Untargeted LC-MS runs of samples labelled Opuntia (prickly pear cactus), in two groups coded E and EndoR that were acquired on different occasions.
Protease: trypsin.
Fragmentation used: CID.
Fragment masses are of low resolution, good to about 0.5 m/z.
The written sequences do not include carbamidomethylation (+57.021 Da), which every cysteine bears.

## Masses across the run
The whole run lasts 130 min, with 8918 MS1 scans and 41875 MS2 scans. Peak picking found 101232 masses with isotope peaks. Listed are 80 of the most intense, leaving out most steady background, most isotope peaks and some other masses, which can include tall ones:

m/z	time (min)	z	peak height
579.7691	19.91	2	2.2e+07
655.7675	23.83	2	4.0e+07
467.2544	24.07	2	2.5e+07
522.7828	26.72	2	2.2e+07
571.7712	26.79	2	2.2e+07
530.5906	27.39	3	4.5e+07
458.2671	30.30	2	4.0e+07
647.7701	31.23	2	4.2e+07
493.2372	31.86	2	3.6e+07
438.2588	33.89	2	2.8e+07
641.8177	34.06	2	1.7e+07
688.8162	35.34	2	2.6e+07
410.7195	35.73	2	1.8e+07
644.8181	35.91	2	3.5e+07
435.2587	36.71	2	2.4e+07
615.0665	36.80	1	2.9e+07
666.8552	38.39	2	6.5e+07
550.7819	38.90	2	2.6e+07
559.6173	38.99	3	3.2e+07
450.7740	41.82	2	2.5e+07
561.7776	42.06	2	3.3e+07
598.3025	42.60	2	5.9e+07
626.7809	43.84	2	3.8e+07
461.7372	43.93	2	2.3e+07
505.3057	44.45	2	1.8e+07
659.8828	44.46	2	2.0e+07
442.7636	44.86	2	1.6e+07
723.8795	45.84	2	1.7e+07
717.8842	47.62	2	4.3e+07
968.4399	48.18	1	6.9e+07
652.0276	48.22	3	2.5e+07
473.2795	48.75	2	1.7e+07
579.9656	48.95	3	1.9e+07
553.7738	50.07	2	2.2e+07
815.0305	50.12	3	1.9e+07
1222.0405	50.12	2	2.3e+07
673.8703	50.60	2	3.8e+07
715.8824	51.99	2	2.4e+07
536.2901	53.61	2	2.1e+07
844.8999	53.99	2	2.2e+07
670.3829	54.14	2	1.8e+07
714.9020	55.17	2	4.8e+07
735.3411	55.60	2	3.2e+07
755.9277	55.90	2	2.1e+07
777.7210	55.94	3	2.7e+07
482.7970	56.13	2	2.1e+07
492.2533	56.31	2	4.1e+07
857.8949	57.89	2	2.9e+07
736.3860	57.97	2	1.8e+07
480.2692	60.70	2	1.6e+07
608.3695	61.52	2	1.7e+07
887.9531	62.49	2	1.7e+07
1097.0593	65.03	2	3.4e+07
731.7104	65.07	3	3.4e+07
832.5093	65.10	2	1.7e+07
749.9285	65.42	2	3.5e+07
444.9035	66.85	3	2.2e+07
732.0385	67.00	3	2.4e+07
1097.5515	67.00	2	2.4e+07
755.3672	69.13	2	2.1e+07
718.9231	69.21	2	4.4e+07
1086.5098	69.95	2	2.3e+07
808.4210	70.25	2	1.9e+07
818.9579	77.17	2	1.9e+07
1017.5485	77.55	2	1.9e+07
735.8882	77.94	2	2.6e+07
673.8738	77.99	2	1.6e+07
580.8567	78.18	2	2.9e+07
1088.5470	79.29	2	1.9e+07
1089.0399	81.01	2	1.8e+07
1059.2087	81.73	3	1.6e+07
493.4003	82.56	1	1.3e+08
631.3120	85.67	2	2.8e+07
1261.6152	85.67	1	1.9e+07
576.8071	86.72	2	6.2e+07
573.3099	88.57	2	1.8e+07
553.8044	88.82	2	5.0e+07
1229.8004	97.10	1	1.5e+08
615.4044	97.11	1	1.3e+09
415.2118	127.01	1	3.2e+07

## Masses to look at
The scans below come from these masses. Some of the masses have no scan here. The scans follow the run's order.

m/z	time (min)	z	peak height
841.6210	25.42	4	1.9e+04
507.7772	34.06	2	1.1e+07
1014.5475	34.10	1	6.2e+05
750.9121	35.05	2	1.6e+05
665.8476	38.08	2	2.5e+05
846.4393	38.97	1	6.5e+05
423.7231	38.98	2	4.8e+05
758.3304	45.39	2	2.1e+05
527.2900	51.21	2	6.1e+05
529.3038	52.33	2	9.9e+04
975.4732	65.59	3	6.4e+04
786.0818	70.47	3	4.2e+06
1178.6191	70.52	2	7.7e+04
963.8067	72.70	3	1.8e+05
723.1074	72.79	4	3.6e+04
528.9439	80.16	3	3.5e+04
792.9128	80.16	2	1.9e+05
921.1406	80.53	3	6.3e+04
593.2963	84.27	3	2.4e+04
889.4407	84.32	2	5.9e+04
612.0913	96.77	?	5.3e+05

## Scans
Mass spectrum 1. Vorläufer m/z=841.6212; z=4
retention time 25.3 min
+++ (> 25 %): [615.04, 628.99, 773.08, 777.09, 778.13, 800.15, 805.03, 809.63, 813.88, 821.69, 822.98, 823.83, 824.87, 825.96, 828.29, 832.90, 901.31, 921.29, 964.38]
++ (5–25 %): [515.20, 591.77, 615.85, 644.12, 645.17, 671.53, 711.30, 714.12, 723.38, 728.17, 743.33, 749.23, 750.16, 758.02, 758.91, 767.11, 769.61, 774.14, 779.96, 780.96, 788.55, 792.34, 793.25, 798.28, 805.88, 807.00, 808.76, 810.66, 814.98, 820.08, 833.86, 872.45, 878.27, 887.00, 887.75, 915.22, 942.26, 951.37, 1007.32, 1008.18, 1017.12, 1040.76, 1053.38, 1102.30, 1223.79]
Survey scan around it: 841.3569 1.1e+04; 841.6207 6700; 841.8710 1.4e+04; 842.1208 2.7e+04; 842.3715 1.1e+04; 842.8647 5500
Fragment ions: {"615.04": "y19^3", "921.29": "y19^2", "813.88": "y17^2", "1017.12": "b21^2"}
Candidate: SPTGAASSSEVQMSDSQSAHSSQSESVHASGSGAK - low

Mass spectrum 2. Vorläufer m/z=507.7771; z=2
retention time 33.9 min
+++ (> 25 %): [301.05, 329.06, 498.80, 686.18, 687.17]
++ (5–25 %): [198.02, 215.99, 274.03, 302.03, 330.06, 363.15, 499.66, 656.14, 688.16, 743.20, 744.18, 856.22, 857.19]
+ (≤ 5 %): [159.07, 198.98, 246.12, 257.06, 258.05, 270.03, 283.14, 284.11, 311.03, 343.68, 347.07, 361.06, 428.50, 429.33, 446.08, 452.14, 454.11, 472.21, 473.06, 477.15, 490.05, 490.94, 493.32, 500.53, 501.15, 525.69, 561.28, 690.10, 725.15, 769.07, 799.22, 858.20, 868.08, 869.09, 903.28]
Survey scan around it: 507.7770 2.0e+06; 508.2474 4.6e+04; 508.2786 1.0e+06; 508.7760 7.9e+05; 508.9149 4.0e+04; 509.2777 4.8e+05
Fragment ions: {"686.18": "y6", "329.06": "b4", "687.17": "y6 isotope", "301.05": "a4", "498.80": "prec-H2O^2", "856.22": "y8", "198.02": "b3-H2O", "857.19": "y8 isotope", "215.99": "b3", "472.21": "y9^2", "343.68": "y6^2", "246.12": "y2", "799.22": "y7", "311.03": "b4-H2O"}
Candidate: ASGLPEDVVK - very high

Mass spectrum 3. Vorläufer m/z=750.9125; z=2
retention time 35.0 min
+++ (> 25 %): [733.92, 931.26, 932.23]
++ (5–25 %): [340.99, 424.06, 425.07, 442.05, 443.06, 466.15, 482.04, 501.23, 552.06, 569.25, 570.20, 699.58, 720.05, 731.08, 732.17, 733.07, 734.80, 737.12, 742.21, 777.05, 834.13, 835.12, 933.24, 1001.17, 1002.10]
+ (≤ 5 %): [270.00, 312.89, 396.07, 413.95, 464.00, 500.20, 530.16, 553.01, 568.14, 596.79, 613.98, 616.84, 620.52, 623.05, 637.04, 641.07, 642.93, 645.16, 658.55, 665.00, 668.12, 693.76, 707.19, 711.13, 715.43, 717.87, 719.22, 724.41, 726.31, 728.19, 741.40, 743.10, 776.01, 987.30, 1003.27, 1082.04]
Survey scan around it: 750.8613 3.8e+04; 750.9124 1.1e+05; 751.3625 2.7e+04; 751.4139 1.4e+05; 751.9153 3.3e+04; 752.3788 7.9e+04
Fragment ions: {"931.26": "y9", "442.05": "b5", "424.06": "b5-H2O", "570.20": "b6", "737.12": "y7", "569.25": "y5", "834.13": "y8", "443.06": "b5 isotope", "340.99": "b4", "719.22": "y7-H2O", "413.95": "a5", "312.89": "a4"}
Candidate: [Gln->pyro-Glu]-QSAATKPPPAPSPLR - very high

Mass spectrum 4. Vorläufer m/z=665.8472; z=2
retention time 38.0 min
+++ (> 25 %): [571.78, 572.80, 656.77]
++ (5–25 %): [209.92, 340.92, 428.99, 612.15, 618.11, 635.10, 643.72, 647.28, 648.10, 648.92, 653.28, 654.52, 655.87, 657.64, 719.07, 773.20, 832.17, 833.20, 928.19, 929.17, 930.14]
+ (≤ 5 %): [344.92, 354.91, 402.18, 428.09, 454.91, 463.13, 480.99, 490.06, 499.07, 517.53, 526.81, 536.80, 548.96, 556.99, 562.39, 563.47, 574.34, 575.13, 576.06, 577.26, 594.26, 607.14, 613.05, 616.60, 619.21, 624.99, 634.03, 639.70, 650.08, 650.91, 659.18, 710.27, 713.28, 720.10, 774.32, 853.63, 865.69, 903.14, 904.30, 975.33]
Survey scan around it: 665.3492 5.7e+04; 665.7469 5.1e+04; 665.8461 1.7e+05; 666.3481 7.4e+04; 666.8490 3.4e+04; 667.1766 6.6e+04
Fragment ions: {"571.78": "y11^2", "656.77": "prec-H2O^2", "928.19": "a10", "719.07": "y6", "832.17": "y7", "612.15": "b7", "618.11": "y5", "833.20": "y7 isotope", "490.06": "y4", "594.26": "b7-H2O", "613.05": "b7 isotope", "720.10": "y6 isotope", "619.21": "y5 isotope", "499.07": "b6", "713.28": "b8", "480.99": "b6-H2O", "428.09": "b5"}
Candidate: STPAAALTQDDLK - high

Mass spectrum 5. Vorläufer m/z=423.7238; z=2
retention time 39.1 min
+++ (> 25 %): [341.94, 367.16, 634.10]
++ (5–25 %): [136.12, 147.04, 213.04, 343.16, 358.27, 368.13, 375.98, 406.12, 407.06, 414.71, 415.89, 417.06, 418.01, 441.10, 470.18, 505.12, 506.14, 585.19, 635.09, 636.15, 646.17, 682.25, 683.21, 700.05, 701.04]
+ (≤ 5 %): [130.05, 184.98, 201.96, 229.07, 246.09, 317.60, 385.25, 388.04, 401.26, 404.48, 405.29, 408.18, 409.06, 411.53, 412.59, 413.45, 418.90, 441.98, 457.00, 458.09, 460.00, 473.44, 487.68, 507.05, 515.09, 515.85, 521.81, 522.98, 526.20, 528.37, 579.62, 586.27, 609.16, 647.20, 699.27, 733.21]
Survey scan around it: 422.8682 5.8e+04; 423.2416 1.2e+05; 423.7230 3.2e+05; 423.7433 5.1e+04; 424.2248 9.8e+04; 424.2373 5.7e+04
Fragment ions: {"367.16": "y6^2", "634.10": "y5", "341.94": "b3", "505.12": "y4", "414.71": "prec-H2O^2", "635.09": "y5 isotope", "406.12": "y3", "700.05": "b6", "213.04": "b2", "682.25": "b6-H2O", "147.04": "y1", "441.10": "b4", "506.14": "y4 isotope", "683.21": "b6-H2O isotope", "701.04": "b6 isotope", "388.04": "y3-H2O", "246.09": "y2", "229.07": "y2-NH3", "441.98": "b4 isotope", "184.98": "a2", "733.21": "y6"}
Candidate: [Acetyl]-AVEVCVK - high

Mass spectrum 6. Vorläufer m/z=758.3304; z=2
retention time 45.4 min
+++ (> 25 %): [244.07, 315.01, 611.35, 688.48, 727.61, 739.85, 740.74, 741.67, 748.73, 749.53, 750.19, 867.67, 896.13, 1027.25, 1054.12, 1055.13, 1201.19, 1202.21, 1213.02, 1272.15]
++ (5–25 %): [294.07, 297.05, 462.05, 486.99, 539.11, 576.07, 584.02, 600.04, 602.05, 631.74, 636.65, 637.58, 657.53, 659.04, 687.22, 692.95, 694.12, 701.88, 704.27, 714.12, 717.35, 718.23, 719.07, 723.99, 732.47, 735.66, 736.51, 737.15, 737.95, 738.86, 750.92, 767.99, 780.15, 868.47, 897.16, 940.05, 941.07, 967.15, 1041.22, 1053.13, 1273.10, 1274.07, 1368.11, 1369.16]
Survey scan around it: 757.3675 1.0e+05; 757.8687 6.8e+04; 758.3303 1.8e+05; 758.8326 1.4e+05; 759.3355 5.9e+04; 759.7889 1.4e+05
Fragment ions: {"1054.12": "y9", "1201.19": "y10", "315.01": "b3", "1272.15": "y11", "244.07": "b2", "462.05": "b4", "780.15": "y7", "1273.10": "y11 isotope", "636.65": "y11^2", "940.05": "y8", "576.07": "b5", "692.95": "y6", "294.07": "y2", "297.05": "b3-H2O"}
Candidate: NEAFNCSNGDLFK - very high

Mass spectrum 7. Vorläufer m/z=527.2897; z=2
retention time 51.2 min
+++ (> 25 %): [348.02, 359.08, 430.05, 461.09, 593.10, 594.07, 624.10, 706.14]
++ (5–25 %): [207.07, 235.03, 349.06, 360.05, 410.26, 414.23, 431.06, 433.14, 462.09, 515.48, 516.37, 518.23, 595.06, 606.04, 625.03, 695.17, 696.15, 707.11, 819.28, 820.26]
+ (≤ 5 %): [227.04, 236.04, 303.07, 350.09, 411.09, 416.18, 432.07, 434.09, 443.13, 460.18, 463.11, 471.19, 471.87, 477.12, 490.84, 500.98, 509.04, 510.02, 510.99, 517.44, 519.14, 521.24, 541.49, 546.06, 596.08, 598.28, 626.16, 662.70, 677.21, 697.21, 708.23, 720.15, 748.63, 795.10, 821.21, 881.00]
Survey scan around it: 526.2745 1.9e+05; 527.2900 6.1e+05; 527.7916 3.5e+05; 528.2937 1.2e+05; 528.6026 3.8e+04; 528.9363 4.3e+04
Fragment ions: {"593.10": "y5", "461.09": "b4", "594.07": "y5 isotope", "430.05": "y4", "348.02": "b3", "706.14": "y6", "359.08": "y3", "624.10": "b5", "819.28": "y7", "695.17": "b6", "462.09": "b4 isotope", "235.03": "b2", "410.26": "y7^2", "707.11": "y6 isotope", "820.26": "y7 isotope", "431.06": "y4 isotope", "433.14": "a4", "518.23": "prec-H2O^2", "696.15": "b6 isotope", "625.03": "b5 isotope", "360.05": "y3 isotope", "677.21": "b6-H2O", "443.13": "b4-H2O"}
Candidate: SFLIYAPSR - very high

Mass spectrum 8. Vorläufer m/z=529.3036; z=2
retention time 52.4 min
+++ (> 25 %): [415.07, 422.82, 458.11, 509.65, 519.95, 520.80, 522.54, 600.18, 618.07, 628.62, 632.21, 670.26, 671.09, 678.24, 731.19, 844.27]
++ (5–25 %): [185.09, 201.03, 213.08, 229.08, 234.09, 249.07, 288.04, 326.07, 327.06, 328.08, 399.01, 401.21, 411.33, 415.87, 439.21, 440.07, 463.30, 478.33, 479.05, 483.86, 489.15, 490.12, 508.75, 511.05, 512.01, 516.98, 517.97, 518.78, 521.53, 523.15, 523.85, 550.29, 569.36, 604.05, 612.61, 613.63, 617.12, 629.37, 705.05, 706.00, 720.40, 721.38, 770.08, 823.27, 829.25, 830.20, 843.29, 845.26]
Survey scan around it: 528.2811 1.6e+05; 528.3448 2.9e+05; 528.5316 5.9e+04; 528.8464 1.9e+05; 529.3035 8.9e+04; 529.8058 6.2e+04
Fragment ions: {"519.95": "prec-H2O^2", "458.11": "b4 or y4", "600.18": "y6 or b6", "511.05": "b5-H2O", "440.07": "b4-H2O", "288.04": "y2", "401.21": "y3", "829.25": "y8", "201.03": "a2", "229.08": "b2"}
Candidate: DITQAAGLLR - high

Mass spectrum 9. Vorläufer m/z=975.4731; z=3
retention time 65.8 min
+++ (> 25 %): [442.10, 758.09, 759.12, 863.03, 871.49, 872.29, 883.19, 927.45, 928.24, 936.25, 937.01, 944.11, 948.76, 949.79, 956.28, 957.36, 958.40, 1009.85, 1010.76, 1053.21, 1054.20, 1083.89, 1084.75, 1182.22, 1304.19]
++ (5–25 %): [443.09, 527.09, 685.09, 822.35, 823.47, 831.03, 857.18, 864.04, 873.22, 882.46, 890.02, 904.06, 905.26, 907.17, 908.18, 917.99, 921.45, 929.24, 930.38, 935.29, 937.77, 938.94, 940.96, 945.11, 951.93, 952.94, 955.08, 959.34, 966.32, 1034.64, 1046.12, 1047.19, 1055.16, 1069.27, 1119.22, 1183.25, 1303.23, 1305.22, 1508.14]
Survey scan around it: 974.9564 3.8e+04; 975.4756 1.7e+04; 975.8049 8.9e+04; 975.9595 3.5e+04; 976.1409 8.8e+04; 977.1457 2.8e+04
Fragment ions: {"936.25": "b16^2", "758.09": "y6", "1083.89": "b19^2", "1053.21": "y9", "1054.20": "y9 isotope", "872.29": "b15^2", "759.12": "y6 isotope", "927.45": "b16-H2O^2", "956.28": "y8", "1182.22": "y10", "1183.25": "y10 isotope", "822.35": "b14^2", "857.18": "y7", "1034.64": "b18^2", "940.96": "y17^2", "527.09": "y9^2"}
Candidate: FNQPIFHCNN[Deamidated]ISGLVEPVVPENENR - very low or FNQPIFHCN[Deamidated]NISGLVEPVVPENENR - very low or FN[Deamidated]QPIFHCNNISGLVEPVVPENENR - very low or FNQ[Deamidated]PIFHCNNISGLVEPVVPENENR - very low
Same sequence; the site is what is uncertain.

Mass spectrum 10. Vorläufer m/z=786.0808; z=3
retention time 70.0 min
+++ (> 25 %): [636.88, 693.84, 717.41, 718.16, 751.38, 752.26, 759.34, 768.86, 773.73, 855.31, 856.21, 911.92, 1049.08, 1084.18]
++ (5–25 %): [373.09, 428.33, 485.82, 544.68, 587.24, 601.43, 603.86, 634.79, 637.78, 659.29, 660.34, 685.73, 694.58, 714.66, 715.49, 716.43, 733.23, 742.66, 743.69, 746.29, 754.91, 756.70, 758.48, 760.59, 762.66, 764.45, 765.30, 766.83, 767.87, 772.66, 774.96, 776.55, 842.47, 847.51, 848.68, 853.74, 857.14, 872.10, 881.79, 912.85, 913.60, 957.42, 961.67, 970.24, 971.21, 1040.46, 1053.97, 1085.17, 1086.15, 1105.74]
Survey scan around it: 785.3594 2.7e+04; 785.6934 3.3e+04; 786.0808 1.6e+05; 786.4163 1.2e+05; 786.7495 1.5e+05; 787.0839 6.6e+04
Fragment ions: {"855.31": "y8", "751.38": "b15^2", "636.88": "b13^2", "856.21": "y8 isotope", "768.86": "y15^2", "759.34": "y15-H2O^2", "1049.08": "b21^2", "1084.18": "y10", "693.84": "b14^2", "601.43": "b12^2", "1085.17": "y10 isotope", "970.24": "y9", "971.21": "y9 isotope", "544.68": "b11^2", "634.79": "y12^2", "373.09": "y3"}
Candidate: LHPGGPFDPLGLANDPDQAAILK - very high

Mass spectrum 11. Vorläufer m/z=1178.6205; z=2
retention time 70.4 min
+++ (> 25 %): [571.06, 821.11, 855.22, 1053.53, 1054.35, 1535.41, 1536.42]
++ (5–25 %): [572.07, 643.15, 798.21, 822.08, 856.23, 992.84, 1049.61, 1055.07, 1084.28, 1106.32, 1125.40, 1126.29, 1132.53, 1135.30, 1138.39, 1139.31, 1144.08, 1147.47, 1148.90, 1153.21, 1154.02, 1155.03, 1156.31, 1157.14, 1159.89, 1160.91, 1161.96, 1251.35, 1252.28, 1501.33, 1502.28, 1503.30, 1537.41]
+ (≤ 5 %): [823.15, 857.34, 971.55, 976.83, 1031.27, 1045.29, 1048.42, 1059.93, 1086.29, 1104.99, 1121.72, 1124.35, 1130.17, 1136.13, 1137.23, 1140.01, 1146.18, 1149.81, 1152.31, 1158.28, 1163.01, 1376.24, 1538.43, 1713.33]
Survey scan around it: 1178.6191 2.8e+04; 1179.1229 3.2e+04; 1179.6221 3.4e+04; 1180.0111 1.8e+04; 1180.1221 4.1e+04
Fragment ions: {"1053.53": "y21^2", "855.22": "y8", "821.11": "b8", "1535.41": "y15", "856.23": "y8 isotope", "822.08": "b8 isotope", "643.15": "y6", "1138.39": "y11-NH3", "1251.35": "y12-NH3", "1252.28": "y12-NH3 isotope", "1084.28": "y10", "1031.27": "b10"}
Candidate: LHPGGPFDPLGLANDPDQAAILK - high

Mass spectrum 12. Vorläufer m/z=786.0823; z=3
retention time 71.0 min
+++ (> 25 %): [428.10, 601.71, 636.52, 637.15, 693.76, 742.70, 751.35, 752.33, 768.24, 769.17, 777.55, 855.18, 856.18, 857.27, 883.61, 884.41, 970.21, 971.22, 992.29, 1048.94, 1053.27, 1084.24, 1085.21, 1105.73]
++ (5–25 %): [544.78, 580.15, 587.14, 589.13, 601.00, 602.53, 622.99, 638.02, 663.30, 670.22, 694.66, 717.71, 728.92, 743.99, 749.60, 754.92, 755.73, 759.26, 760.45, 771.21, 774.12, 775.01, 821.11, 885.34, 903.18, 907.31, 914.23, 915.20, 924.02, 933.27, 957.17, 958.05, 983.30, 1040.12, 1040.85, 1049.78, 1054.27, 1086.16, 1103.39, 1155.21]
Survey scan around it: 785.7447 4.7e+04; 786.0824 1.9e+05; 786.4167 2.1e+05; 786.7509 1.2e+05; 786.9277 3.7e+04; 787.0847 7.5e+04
The same neutral mass as scan 11, in a different charge state. Shared peaks include scan 11's b8, y8, y10 and y21^2.
Fragment ions: {"751.35": "b15^2", "637.15": "b13^2", "855.18": "y8", "693.76": "b14^2", "1084.24": "y10", "601.71": "b12^2", "1048.94": "b21^2", "768.24": "y15^2", "1105.73": "b22^2", "970.21": "y9", "992.29": "b20^2", "1085.21": "y10 isotope", "1053.27": "y21^2", "544.78": "b11^2", "1155.21": "y11", "663.30": "y13^2", "821.11": "b8"}
Candidate: LHPGGPFDPLGLANDPDQAAILK - very high

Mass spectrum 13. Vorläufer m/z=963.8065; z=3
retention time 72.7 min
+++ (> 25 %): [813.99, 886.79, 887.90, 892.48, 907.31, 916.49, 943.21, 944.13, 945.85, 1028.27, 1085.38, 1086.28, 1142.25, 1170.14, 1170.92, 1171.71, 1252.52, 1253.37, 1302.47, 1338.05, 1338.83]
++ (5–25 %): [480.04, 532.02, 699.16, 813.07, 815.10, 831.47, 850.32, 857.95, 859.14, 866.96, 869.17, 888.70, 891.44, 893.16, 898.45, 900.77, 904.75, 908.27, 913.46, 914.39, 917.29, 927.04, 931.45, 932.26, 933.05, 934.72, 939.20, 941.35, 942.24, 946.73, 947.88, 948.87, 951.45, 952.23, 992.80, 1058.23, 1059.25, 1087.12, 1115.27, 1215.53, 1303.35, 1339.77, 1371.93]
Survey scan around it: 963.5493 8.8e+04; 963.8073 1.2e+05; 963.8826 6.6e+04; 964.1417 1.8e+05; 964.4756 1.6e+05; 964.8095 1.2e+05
Fragment ions: {"1170.92": "y21^2", "1252.52": "y22^2", "1302.47": "y23^2", "1338.05": "y24^2", "1085.38": "y19^2", "892.48": "y24^3", "943.21": "y16^2", "916.49": "b17^2", "1142.25": "y20^2", "857.95": "b16-H2O^2", "866.96": "b16^2", "813.07": "y14^2", "1215.53": "b22^2"}
Candidate: TLATYGINAVCTHLGCVVPWNTAENK - very high

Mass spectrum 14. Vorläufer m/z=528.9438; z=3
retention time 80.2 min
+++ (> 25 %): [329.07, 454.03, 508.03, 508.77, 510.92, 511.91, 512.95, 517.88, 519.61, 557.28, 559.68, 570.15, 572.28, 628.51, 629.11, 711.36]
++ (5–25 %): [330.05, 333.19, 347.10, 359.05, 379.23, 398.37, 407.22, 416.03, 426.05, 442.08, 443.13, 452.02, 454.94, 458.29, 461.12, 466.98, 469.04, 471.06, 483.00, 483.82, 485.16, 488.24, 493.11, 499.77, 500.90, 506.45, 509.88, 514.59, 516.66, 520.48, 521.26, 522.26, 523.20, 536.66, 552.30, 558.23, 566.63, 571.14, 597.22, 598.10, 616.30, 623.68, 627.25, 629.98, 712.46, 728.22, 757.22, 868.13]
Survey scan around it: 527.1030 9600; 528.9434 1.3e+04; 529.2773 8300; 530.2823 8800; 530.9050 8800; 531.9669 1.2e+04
Fragment ions: {"557.28": "y11^2", "508.77": "y10^2", "570.15": "y6", "628.51": "b12^2", "329.07": "y3", "572.28": "b11^2", "454.03": "b4-H2O", "508.03": "b9^2", "442.08": "y4", "571.14": "y6 isotope", "359.05": "y7^2", "868.13": "b8", "536.66": "b10^2", "728.22": "y14^2"}
Candidate: EWGVPADLFGALPGR - very high

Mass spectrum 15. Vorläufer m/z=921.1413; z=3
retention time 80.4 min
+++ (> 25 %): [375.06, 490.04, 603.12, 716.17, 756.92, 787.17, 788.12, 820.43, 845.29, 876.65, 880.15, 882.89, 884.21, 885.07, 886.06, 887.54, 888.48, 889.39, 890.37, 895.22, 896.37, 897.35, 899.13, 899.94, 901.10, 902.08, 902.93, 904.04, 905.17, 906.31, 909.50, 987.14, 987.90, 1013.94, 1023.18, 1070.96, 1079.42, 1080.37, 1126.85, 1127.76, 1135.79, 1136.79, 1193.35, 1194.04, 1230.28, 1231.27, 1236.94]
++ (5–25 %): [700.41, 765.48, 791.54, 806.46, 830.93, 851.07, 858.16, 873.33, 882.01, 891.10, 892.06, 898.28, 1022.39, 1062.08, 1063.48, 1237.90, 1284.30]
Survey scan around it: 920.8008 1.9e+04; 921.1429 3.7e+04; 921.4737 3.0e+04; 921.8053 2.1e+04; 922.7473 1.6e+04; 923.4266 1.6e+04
Fragment ions: {"1135.79": "b20^2", "1023.18": "b18^2", "1079.42": "b19^2", "603.12": "y5", "490.04": "y4", "787.17": "y7", "1230.28": "y11", "716.17": "y6", "1193.35": "b21^2", "987.90": "b17^2", "887.54": "b15^2", "1236.94": "b22^2", "1070.96": "b19-NH3^2 or b19-H2O^2", "1013.94": "b18-H2O^2", "880.15": "y16^2", "1231.27": "y11 isotope", "375.06": "y3", "788.12": "y7 isotope", "873.33": "b7", "1063.48": "y19-H2O^2"}
Candidate: FLVQEQKEENATIEDAQAIIDSIR picked at isotope +1 - high

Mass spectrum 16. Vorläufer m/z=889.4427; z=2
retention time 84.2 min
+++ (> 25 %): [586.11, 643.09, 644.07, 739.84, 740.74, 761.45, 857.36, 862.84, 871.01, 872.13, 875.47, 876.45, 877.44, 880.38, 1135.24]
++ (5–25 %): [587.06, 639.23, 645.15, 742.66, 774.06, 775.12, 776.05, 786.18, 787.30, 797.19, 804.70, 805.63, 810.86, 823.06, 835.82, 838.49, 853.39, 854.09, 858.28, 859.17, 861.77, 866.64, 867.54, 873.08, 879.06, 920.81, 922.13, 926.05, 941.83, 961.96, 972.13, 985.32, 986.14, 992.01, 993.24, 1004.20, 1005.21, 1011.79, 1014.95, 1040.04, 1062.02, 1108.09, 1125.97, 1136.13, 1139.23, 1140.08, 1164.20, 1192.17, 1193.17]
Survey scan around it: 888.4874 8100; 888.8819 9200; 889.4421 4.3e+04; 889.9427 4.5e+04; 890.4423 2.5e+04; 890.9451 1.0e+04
Fragment ions: {"739.84": "y12^2", "643.09": "y5", "586.11": "y4", "1135.24": "b10", "644.07": "y5 isotope", "880.38": "prec-H2O^2", "774.06": "y6", "587.06": "y4 isotope", "1136.13": "b10 isotope", "1004.20": "b9", "639.23": "b6", "1139.23": "y9", "1005.21": "b9 isotope", "786.18": "b7"}
Candidate: GLEPIEFAFMGPQWR - high

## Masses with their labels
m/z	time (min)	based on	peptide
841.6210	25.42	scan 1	SPTGAASSSEVQMSDSQSAHSSQSESVHASGSGAK (only a guess)
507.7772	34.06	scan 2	ASGLPEDVVK
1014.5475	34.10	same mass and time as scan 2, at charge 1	ASGLPEDVVK
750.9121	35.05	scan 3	[Gln->pyro-Glu]-QSAATKPPPAPSPLR
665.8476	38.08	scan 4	STPAAALTQDDLK
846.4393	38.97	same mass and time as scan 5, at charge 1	[Acetyl]-AVEVCVK
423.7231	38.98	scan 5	[Acetyl]-AVEVCVK
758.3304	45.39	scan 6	NEAFNCSNGDLFK
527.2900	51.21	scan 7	SFLIYAPSR
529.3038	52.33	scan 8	DITQAAGLLR
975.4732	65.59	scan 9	FNQPIFHCNN[Deamidated]ISGLVEPVVPENENR (site uncertain)
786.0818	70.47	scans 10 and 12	LHPGGPFDPLGLANDPDQAAILK
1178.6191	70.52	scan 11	LHPGGPFDPLGLANDPDQAAILK
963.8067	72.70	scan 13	TLATYGINAVCTHLGCVVPWNTAENK
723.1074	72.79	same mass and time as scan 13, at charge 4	TLATYGINAVCTHLGCVVPWNTAENK
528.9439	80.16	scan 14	EWGVPADLFGALPGR
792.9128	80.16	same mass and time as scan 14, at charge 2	EWGVPADLFGALPGR
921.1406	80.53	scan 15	FLVQEQKEENATIEDAQAIIDSIR picked at isotope +1
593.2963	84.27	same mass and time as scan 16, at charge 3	GLEPIEFAFMGPQWR
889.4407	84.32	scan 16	GLEPIEFAFMGPQWR
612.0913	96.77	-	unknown